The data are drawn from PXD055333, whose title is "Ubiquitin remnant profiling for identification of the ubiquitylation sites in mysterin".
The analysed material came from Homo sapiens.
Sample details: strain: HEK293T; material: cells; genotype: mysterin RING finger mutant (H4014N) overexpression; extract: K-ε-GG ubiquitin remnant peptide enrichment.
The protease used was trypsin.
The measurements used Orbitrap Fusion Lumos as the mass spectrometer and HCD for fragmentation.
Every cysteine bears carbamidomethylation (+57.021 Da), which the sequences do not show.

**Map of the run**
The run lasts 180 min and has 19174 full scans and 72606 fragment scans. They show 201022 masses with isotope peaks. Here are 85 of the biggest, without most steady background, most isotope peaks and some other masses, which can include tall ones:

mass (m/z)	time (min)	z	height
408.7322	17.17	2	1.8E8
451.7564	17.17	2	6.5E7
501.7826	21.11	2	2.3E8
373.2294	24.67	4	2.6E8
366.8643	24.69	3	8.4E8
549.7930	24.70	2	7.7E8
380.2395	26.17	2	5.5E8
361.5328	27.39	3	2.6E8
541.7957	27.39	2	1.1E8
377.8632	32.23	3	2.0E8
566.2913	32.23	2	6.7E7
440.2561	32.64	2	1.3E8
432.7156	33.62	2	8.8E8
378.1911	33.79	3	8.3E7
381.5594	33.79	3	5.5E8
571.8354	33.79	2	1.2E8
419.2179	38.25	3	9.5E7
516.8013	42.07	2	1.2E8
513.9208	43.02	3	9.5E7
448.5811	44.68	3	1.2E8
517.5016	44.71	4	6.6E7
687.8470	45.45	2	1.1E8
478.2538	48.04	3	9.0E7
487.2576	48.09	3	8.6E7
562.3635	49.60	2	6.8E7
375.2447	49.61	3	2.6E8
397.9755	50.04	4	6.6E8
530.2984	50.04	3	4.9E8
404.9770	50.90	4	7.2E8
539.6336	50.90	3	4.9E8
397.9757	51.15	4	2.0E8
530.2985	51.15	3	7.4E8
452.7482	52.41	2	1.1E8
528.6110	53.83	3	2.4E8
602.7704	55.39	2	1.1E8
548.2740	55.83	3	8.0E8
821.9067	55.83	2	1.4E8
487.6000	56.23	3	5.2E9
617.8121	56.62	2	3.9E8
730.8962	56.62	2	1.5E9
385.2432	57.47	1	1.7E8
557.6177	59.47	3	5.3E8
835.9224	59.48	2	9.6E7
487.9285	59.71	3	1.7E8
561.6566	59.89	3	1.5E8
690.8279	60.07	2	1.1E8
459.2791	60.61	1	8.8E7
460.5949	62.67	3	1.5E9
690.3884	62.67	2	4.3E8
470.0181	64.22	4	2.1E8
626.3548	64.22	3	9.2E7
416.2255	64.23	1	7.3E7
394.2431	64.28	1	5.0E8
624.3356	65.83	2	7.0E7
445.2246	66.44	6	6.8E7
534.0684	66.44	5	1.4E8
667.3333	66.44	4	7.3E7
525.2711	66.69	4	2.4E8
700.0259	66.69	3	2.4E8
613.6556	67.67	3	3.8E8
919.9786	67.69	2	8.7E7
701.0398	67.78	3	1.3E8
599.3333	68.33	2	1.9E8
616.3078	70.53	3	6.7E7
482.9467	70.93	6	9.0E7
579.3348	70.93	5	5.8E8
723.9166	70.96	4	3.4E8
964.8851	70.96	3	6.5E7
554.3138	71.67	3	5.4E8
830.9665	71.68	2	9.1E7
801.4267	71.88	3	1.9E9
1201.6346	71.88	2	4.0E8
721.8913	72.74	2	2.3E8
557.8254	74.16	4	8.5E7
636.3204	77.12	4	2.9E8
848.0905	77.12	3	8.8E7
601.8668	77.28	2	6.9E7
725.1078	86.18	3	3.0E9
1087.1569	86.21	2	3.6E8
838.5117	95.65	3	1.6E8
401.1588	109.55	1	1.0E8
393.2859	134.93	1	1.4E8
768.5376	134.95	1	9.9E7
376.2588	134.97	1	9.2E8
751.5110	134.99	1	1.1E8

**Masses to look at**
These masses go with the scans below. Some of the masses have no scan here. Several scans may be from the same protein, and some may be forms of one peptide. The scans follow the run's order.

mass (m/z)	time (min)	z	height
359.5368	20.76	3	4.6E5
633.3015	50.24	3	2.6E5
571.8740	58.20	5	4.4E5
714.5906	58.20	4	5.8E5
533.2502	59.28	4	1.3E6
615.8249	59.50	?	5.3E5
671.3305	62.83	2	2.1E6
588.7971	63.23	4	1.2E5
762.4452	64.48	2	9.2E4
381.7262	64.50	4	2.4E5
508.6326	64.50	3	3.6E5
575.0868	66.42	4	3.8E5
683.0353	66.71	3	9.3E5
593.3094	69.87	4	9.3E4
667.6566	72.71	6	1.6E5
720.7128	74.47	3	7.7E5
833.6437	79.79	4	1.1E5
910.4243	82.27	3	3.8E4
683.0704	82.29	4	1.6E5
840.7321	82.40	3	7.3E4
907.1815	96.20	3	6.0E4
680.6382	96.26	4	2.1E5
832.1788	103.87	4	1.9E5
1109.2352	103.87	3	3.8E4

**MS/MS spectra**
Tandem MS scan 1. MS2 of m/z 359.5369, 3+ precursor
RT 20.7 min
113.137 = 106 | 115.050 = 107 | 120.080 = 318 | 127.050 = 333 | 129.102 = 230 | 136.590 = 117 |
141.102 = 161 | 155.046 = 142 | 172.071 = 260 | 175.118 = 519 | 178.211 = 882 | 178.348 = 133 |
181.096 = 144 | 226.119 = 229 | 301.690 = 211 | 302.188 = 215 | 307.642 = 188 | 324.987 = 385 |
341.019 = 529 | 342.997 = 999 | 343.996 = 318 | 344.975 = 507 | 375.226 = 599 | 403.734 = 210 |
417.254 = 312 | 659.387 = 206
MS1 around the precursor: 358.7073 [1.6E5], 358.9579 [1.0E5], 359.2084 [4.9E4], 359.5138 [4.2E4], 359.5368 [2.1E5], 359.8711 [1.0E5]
Proposed peptide: GNVFK(+114.04)NKR
Conf.: likely
Alternative assignments: GNVFKNK(+114.04)R, unlikely
Source protein: Large ribosomal subunit protein eL19 (RPL19, P84098)
Peak labels (first sequence):
mz,ion
175.118,y1
417.254,y3
659.387,y4
403.734,y5 2+
172.071,b2
155.046,b2-NH3
120.080,imm F

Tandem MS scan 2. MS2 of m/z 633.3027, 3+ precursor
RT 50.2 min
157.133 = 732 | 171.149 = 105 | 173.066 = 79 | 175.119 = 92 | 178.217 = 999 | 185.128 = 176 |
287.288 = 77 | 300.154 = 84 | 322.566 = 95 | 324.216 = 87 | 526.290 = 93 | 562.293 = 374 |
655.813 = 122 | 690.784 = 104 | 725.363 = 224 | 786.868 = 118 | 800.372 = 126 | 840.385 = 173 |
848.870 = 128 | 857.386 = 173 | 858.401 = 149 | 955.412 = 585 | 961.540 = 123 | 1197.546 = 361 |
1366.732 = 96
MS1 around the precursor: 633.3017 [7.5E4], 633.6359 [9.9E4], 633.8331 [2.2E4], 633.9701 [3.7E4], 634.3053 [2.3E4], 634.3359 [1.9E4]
Proposed peptide: AIDSSNLK(+114.04)DDYSTAQR
Conf.: confident
Alternative assignments: none found
Source protein: PCI domain-containing protein 2 (PCID2, Q5JVF3)
Peak labels:
mz,ion
175.119,y1
562.293,y5
725.363,y6
840.385,y7
955.412,y8
1197.546,y9
655.813,y10 2+
857.386,y14 2+
185.128,b2
300.154,b3
848.870,y14-NH3 2+
157.133,a2

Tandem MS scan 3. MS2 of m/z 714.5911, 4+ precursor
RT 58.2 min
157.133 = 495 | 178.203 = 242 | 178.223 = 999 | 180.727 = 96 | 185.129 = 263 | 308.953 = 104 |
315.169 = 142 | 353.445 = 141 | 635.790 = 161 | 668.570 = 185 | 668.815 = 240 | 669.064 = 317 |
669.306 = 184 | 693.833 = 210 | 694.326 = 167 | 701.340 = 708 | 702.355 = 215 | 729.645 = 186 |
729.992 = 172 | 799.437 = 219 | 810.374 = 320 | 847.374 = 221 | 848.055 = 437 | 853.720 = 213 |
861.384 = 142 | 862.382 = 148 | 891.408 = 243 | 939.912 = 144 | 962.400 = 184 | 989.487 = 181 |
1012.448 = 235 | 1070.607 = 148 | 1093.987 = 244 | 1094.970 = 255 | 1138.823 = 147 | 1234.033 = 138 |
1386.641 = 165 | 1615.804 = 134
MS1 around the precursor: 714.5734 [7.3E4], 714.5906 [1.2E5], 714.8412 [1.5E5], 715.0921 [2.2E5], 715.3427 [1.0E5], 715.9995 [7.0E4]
Proposed peptide: AIIEK(+114.04)YQQEDHPDIVTCPEHYR
Conf.: probable
Alternative assignments: none found
Source protein: Isoform IFT80-L of Intraflagellar transport protein 80 homolog (IFT80, Q9P2H3-3) (or a close relative)
Peak labels:
mz,ion
701.340,y5
861.384,y6
962.400,y7
1386.641,y11
693.833,y11 2+
1012.448,y16 2+
1093.987,y17 2+
729.645,y17 3+
810.374,y18 3+
185.129,b2
939.912,y15-NH3 2+
989.487,b16-NH3 2+
157.133,a2
862.382,y6 13C

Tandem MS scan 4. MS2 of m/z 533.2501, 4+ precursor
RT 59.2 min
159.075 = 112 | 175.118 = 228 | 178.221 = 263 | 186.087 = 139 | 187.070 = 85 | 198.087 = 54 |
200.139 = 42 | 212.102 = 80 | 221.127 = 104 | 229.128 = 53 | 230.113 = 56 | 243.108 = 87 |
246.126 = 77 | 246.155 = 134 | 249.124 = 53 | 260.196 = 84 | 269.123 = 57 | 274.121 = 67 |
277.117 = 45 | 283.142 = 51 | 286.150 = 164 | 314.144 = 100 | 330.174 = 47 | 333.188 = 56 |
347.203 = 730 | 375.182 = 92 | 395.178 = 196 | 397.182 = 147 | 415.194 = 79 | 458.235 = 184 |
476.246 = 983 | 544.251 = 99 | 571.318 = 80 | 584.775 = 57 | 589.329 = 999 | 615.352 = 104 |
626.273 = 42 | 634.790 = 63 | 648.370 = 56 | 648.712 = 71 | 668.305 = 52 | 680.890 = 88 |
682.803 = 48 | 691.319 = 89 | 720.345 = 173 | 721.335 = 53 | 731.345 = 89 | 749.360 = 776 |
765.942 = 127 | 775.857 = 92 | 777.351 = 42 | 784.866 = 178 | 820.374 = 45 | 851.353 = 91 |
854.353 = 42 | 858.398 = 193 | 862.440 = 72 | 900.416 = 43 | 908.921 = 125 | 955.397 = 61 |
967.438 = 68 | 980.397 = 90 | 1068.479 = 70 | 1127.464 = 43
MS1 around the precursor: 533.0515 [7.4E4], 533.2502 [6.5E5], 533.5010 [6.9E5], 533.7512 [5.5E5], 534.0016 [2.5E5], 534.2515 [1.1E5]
Proposed peptide: unidentified

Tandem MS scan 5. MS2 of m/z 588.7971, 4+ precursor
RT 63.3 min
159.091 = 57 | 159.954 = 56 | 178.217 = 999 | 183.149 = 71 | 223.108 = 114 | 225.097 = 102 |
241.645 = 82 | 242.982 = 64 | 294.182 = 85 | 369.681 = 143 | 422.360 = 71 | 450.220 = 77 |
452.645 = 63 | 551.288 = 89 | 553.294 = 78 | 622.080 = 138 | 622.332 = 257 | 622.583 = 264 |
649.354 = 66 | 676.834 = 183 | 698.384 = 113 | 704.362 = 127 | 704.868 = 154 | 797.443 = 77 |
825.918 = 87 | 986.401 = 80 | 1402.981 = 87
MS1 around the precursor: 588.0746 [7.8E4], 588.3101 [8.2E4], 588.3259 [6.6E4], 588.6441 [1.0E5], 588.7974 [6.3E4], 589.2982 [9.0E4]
Proposed peptide: SHSEKMIQGDK(+114.04)EAVLQYFK
Conf.: possible
Alternative assignments: SHSEK(+114.04)MIQGDKEAVLQYFK, unlikely
Source protein: Isoform IFT80-L of Intraflagellar transport protein 80 homolog (IFT80, Q9P2H3-3) (or a close relative), if the peptide is right
Peak labels (first sequence):
mz,ion
294.182,y2
698.384,y5
797.443,y6
225.097,b2

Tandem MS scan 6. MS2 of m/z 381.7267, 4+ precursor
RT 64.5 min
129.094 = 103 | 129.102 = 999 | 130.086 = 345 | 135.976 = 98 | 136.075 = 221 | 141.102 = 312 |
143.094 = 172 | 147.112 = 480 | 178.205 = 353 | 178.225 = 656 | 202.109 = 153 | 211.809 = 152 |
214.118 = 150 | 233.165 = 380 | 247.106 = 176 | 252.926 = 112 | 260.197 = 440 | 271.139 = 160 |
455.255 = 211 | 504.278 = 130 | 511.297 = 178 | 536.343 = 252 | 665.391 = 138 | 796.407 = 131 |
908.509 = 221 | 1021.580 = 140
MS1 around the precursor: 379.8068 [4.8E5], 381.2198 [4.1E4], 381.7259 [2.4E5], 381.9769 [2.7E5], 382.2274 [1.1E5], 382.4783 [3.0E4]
Proposed peptide: LFK(+114.04)IDKEYLLK
Conf.: probable
Alternative assignments: none found
Source protein: Diamine acetyltransferase 1 (SAT1, P21673)
Peak labels:
mz,ion
147.112,y1
260.197,y2
536.343,y4
665.391,y5
908.509,y7
1021.580,y8
511.297,y8 2+
129.102,y1-H2O
130.086,y1-NH3
233.165,a2
136.075,imm Y

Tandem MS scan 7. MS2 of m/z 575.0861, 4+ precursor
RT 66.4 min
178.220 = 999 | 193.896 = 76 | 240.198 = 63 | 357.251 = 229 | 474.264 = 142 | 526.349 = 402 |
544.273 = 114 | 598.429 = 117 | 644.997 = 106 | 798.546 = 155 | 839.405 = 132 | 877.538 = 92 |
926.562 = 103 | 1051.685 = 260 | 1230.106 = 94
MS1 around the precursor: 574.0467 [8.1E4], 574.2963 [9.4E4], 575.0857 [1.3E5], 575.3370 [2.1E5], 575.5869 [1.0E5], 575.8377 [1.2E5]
Proposed peptide: ATDKQPYSK(+114.04)LPGVSLLKPLK
Conf.: probable
Alternative assignments: none found
Source protein: Ceramide glucosyltransferase (UGCG, Q16739)
Peak labels:
mz,ion
357.251,y3
598.429,y5
798.546,y7
1051.685,y10
526.349,y10 2+
877.538,y15 2+
544.273,b5

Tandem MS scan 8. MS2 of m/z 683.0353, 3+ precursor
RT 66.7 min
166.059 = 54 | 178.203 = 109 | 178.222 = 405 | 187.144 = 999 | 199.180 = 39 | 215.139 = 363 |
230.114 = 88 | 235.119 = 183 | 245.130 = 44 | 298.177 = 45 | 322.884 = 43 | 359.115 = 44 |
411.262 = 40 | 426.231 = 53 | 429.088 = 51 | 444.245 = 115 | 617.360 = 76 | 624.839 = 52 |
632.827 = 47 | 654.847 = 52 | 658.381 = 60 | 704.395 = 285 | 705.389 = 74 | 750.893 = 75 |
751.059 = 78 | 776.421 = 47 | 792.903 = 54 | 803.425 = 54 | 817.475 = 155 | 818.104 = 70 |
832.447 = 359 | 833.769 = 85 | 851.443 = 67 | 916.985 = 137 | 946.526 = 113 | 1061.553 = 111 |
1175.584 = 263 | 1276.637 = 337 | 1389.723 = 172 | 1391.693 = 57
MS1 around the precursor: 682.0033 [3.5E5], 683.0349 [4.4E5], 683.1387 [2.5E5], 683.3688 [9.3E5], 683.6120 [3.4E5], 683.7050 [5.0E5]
Proposed peptide: TILTTQLTNDELSEK(+114.04)VK
Conf.: probable
Alternative assignments: none found
Source protein: Metaxin-2 (MTX2, O75431)
Peak labels:
mz,ion
617.360,y4
704.395,y5
817.475,y6
946.526,y7
1061.553,y8
1175.584,y9
1276.637,y10
1389.723,y11
916.985,y15 2+
215.139,b2
658.381,b6
750.893,y12-NH3 2+
851.443,y14-H2O 2+
411.262,b4-H2O
187.144,a2
230.114,internal-TQ
444.245,internal-LTTQ

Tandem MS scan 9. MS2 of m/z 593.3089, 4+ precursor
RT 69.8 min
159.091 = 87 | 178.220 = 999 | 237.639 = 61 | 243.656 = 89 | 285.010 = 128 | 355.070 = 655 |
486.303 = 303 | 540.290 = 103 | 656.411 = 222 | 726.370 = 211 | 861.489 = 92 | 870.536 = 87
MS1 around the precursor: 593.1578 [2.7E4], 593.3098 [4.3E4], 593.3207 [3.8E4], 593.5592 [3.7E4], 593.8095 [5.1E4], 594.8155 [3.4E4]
Proposed peptide: CTAASASPLHTHLALLWEVHR
Conf.: possible
Alternative assignments: none found
Source protein: Prostaglandin F2 receptor negative regulator (PTGFRN, Q9P2B2), if the peptide is right
Peak labels:
mz,ion
540.290,y4
726.370,y5
861.489,y14 2+
159.091,imm W

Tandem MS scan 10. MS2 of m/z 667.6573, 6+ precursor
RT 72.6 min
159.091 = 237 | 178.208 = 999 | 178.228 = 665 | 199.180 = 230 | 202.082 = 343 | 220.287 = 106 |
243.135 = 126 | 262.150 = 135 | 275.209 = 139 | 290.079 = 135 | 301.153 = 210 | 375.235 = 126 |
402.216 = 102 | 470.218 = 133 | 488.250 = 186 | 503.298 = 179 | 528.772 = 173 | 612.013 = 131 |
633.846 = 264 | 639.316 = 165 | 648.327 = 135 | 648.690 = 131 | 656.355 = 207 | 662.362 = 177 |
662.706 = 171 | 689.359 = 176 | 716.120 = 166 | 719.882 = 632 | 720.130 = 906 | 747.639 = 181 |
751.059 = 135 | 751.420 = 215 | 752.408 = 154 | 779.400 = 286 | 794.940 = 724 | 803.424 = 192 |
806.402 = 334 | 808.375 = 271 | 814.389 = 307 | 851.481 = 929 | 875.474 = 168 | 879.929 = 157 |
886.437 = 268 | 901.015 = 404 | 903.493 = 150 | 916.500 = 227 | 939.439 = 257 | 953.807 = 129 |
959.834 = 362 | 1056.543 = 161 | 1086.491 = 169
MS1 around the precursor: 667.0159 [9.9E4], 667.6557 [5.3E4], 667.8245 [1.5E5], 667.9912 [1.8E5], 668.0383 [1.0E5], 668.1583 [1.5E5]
Proposed peptide: IEWDYECEPGMVK(+114.04)GIHHGPSVAQPIHLDSTQLSR
Conf.: possible
Alternative assignments: none found
Source protein: Kinetochore protein Spc24 (SPC24, Q8NBT2), if the peptide is right
Peak labels:
mz,ion
262.150,y2
375.235,y3
503.298,y4
806.402,y7
1056.543,y9
528.772,y9 2+
633.846,y11 2+
903.493,y17 2+
243.135,b2
689.359,y12-NH3 2+
159.091,imm W
Probable second peptide in the scan: RPPSAFFLFCSEYRPK, 3+, precursor 668.00. Ions: b6 656.355, b7 803.424, b8 916.500, y7 939.439

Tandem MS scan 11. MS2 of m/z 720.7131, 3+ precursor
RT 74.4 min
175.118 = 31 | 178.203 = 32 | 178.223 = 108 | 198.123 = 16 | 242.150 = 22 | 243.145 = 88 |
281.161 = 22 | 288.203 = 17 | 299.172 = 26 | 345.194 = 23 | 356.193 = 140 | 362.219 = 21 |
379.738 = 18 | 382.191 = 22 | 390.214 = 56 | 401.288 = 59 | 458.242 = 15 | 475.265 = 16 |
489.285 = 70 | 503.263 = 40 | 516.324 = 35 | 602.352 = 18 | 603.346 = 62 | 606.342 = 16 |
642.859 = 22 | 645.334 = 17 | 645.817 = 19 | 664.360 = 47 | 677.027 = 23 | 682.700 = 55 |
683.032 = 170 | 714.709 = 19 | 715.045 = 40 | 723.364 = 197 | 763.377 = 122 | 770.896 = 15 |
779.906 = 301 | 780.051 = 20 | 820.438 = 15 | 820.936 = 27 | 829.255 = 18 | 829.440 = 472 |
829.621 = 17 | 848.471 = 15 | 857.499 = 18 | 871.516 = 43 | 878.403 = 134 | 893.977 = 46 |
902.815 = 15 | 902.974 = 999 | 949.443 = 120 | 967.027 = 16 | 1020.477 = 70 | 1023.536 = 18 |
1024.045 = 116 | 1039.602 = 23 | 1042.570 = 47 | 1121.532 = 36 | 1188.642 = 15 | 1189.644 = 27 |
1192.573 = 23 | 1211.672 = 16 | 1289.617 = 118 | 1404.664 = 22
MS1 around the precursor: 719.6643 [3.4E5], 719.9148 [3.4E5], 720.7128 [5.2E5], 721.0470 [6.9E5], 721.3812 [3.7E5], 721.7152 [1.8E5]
Proposed peptide: (+42.01)-AK(+114.04)FVIRPATAADCSDILR
Conf.: confident
Alternative assignments: none found
Source protein: Diamine acetyltransferase 1 (SAT1, P21673)
Peak labels:
mz,ion
175.118,y1
288.203,y2
401.288,y3
603.346,y5
763.377,y6
382.191,y6 2+
878.403,y7
949.443,y8
1020.477,y9
1121.532,y10
1192.573,y11
1289.617,y12
723.364,y13 2+
779.906,y14 2+
829.440,y15 2+
902.974,y16 2+
1024.045,y17 2+
683.032,y17 3+
356.193,b2
503.263,b3
871.516,b6
1039.602,b8
820.438,y15-H2O 2+
893.977,y16-H2O 2+
475.265,a3
714.709,precursor-H2O 3+
715.045,precursor-NH3 3+
362.219,internal-K(+114.04)F-CO
390.214,internal-K(+114.04)F
489.285,internal-K(+114.04)FV
820.936,y15-H2O 2+ 13C

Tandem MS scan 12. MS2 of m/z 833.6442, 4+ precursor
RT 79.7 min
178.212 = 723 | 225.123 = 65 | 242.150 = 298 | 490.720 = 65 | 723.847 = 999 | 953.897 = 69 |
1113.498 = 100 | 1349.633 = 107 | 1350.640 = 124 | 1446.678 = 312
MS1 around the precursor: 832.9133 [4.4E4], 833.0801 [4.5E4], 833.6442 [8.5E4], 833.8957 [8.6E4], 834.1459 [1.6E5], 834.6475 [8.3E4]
Proposed peptide: LQMASPEEK(+114.04)CQQVLEPPYDEMFAAHLR
Conf.: possible
Alternative assignments: none found
Source protein: PCI domain-containing protein 2 (PCID2, Q5JVF3), if the peptide is right
Peak labels:
mz,ion
1349.633,y11
1446.678,y12
723.847,y12 2+
242.150,b2
225.123,b2-NH3
1113.498,b18-NH3 2+
1350.640,y11 13C

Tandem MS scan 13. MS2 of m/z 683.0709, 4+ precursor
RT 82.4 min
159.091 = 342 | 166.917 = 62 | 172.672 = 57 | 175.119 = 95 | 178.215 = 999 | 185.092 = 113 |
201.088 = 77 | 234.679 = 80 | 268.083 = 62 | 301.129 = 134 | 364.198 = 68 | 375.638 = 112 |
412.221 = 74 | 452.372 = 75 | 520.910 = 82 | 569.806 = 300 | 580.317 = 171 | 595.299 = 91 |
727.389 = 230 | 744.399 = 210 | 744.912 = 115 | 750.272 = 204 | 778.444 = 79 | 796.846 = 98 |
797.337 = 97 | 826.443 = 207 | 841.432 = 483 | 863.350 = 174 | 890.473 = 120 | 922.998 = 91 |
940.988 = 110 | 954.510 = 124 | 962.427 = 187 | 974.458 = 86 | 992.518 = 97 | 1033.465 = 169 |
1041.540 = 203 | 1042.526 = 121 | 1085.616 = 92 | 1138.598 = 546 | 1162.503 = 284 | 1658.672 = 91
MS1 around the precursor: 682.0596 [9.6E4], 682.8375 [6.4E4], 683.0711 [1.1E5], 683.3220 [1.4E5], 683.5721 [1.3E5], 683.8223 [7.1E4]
Proposed peptide: CSSMHFLVAEWNEPSINFYK(+114.04)R
Conf.: confident
Alternative assignments: none found
Source protein: Diamine acetyltransferase 1 (SAT1, P21673)
Peak labels:
mz,ion
175.119,y1
580.317,y3
727.389,y4
364.198,y4 2+
841.432,y5
954.510,y6
1041.540,y7
1138.598,y8
569.806,y8 2+
750.272,b6
375.638,b6 2+
863.350,b7
962.427,b8
1033.465,b9
1162.503,b10
185.092,internal-PS
201.088,internal-AE
301.129,internal-WN
412.221,internal-PSIN
159.091,imm W

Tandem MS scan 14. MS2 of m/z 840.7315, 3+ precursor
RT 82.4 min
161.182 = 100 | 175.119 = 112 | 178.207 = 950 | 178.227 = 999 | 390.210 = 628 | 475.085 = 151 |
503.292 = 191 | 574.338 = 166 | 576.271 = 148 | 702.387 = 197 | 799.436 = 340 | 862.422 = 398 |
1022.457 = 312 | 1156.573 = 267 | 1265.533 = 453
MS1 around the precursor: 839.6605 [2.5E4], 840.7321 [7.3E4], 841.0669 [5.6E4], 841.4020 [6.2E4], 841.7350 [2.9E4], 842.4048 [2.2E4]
Proposed peptide: K(+114.04)TLDQVLEDVDQCCQALSQR
Conf.: confident
Alternative assignments: none found
Source protein: Metaxin-2 (MTX2, O75431)
Peak labels:
mz,ion
175.119,y1
390.210,y3
503.292,y4
574.338,y5
702.387,y6
862.422,y7
1022.457,y8
1265.533,y10
799.436,b6
1156.573,b9

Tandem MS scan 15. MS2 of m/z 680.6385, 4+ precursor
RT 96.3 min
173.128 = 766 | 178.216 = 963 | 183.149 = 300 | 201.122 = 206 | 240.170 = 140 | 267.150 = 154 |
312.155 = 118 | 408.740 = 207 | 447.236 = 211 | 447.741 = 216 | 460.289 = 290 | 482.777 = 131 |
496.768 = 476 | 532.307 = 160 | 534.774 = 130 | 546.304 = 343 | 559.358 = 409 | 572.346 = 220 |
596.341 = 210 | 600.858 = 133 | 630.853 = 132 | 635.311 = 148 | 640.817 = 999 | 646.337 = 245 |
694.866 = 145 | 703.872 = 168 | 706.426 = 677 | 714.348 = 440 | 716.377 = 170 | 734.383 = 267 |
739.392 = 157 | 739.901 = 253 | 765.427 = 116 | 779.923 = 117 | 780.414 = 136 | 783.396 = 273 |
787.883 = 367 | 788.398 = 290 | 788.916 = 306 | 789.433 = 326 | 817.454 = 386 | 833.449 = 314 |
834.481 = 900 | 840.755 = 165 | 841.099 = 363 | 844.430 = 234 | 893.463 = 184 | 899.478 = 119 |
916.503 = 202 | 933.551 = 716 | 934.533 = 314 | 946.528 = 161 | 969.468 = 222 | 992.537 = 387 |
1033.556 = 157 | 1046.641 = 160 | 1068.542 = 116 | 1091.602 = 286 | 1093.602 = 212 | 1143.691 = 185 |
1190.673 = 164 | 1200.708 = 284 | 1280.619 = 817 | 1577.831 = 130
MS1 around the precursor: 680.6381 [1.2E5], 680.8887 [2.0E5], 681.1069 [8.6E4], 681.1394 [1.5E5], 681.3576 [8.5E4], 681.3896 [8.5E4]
Proposed peptide: VPFIHVGNQVVSELGPIVQFVK(+114.04)AK
Conf.: confident
Alternative assignments: none found
Source protein: Metaxin-2 (MTX2, O75431)
Peak labels:
mz,ion
460.289,y3
559.358,y4
706.426,y5
834.481,y6
933.551,y7
1046.641,y8
1143.691,y9
572.346,y9 2+
1200.708,y10
600.858,y10 2+
765.427,y13 2+
992.537,b9
496.768,b9 2+
1091.602,b10
546.304,b10 2+
1190.673,b11
703.872,b13 2+
788.916,b15 2+
201.122,y2-NH3
817.454,y6-NH3
694.866,b13-H2O 2+
779.923,b15-H2O 2+
780.414,b15-NH3 2+
934.533,b18-H2O 2+

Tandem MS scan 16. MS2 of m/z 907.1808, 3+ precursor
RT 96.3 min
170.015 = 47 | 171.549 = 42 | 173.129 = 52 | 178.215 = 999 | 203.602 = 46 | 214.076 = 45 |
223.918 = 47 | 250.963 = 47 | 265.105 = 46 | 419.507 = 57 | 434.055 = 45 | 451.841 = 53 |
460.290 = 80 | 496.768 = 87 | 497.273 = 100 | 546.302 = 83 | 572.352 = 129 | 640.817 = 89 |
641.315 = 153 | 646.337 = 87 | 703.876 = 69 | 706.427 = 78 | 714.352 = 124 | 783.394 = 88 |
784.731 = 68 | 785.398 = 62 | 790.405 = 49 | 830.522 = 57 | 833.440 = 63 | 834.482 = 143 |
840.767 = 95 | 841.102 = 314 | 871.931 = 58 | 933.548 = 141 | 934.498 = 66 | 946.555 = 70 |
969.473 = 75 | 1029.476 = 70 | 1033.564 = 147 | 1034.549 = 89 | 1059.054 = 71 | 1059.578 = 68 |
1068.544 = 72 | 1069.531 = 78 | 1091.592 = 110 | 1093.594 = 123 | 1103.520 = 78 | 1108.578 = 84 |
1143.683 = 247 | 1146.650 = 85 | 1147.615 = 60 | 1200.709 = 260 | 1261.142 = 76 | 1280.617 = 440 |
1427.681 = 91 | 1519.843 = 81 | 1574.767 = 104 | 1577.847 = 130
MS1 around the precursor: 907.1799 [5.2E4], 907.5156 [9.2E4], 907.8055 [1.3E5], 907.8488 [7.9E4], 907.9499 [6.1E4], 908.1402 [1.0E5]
Proposed peptide: VPFIHVGNQVVSELGPIVQFVK(+114.04)AK
Conf.: possible
Alternative assignments: VPFIHVGNQVVSELGPIVQFVKAK(+114.04), possible
Source protein: Metaxin-2 (MTX2, O75431)
Peak labels (first sequence):
mz,ion
460.290,y3
706.427,y5
834.482,y6
933.548,y7
1143.683,y9
572.352,y9 2+
1200.709,y10
496.768,b9 2+
1091.592,b10
546.302,b10 2+
703.876,b13 2+
1519.843,b14
497.273,b9 2+ 13C
Probable second peptide in the scan: TVPAHVETVVLFFPDVWHCLPTR, 3+, precursor 907.47. Ions: y5 646.337, y6 783.394, b9 934.498, y7 969.473, b10 1033.564, y8 1068.544, b11 1146.650, y10 1280.617, y11 1427.681

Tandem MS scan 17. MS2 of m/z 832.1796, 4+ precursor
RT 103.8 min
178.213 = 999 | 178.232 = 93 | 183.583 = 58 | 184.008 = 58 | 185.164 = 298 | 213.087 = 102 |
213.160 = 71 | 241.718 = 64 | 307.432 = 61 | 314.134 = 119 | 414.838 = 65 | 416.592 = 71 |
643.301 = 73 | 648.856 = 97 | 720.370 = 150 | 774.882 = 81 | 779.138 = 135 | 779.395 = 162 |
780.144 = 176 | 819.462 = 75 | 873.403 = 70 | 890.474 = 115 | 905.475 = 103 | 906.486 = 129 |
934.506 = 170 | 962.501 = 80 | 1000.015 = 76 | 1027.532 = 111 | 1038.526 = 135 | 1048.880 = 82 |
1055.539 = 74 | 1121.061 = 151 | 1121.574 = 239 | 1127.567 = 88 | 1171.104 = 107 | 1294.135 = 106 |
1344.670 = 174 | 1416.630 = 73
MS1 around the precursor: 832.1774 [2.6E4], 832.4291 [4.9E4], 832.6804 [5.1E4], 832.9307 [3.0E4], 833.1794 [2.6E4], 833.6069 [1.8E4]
Proposed peptide: VIPDTLTDMVNQMTEK(+114.04)VGLVHGLPYVADR
Conf.: probable
Alternative assignments: none found
Source protein: Ceramide glucosyltransferase (UGCG, Q16739)
Peak labels:
mz,ion
720.370,y6
890.474,y8
1027.532,y9
648.856,y12 2+
819.462,y14 2+
934.506,y16 2+
1000.015,y17 2+
1038.526,y27 3+
779.138,y27 4+
213.160,b2
1055.539,y18-NH3 2+
185.164,a2
314.134,internal-PDT
779.395,y27 4+ 13C

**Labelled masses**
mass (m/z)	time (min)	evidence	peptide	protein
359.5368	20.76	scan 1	GNVFK(+114.04)NKR (site uncertain)	RPL19
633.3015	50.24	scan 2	AIDSSNLK(+114.04)DDYSTAQR	PCID2
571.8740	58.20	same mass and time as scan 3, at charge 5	AIIEK(+114.04)YQQEDHPDIVTCPEHYR	IFT80 (or a close relative)
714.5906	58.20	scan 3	AIIEK(+114.04)YQQEDHPDIVTCPEHYR	IFT80 (or a close relative)
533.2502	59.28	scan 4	unknown	-
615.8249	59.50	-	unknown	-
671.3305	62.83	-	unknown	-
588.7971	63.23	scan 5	SHSEKMIQGDK(+114.04)EAVLQYFK (only a guess)	IFT80 (or a close relative), if the peptide is right
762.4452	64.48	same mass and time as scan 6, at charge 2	LFK(+114.04)IDKEYLLK	SAT1
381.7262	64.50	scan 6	LFK(+114.04)IDKEYLLK	SAT1
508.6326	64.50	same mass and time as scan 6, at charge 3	LFK(+114.04)IDKEYLLK	SAT1
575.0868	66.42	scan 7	ATDKQPYSK(+114.04)LPGVSLLKPLK	UGCG
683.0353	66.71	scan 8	TILTTQLTNDELSEK(+114.04)VK	MTX2
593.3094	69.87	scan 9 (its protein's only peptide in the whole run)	CTAASASPLHTHLALLWEVHR (uncertain)	PTGFRN, if the peptide is right (rests on one peptide)
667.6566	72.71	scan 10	IEWDYECEPGMVK(+114.04)GIHHGPSVAQPIHLDSTQLSR (uncertain)	SPC24, if the peptide is right
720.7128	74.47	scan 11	(+42.01)-AK(+114.04)FVIRPATAADCSDILR	SAT1
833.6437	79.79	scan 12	LQMASPEEK(+114.04)CQQVLEPPYDEMFAAHLR (uncertain)	PCID2, if the peptide is right
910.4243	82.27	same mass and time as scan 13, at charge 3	CSSMHFLVAEWNEPSINFYK(+114.04)R	SAT1
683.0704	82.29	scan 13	CSSMHFLVAEWNEPSINFYK(+114.04)R	SAT1
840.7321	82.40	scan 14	K(+114.04)TLDQVLEDVDQCCQALSQR	MTX2
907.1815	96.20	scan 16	VPFIHVGNQVVSELGPIVQFVK(+114.04)AK (site uncertain)	MTX2
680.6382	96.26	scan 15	VPFIHVGNQVVSELGPIVQFVK(+114.04)AK	MTX2
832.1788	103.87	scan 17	VIPDTLTDMVNQMTEK(+114.04)VGLVHGLPYVADR	UGCG
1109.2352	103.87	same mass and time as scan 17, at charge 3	VIPDTLTDMVNQMTEK(+114.04)VGLVHGLPYVADR	UGCG

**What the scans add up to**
- Scans 6, 11 and 13: 3 peptides of Diamine acetyltransferase 1 (SAT1, P21673). These scans cover residues 2-19, 122-142 and 156-166 of its 171 residues.
- Scans 7 and 17: 2 peptides of Ceramide glucosyltransferase (UGCG, Q16739). These scans cover residues 41-60 and 149-177 of its 394 residues.
- Scans 8, 14, 15 and 16: 3 peptides of Metaxin-2 (MTX2, O75431). These scans cover residues 72-95, 177-196 and 221-237 of its 263 residues.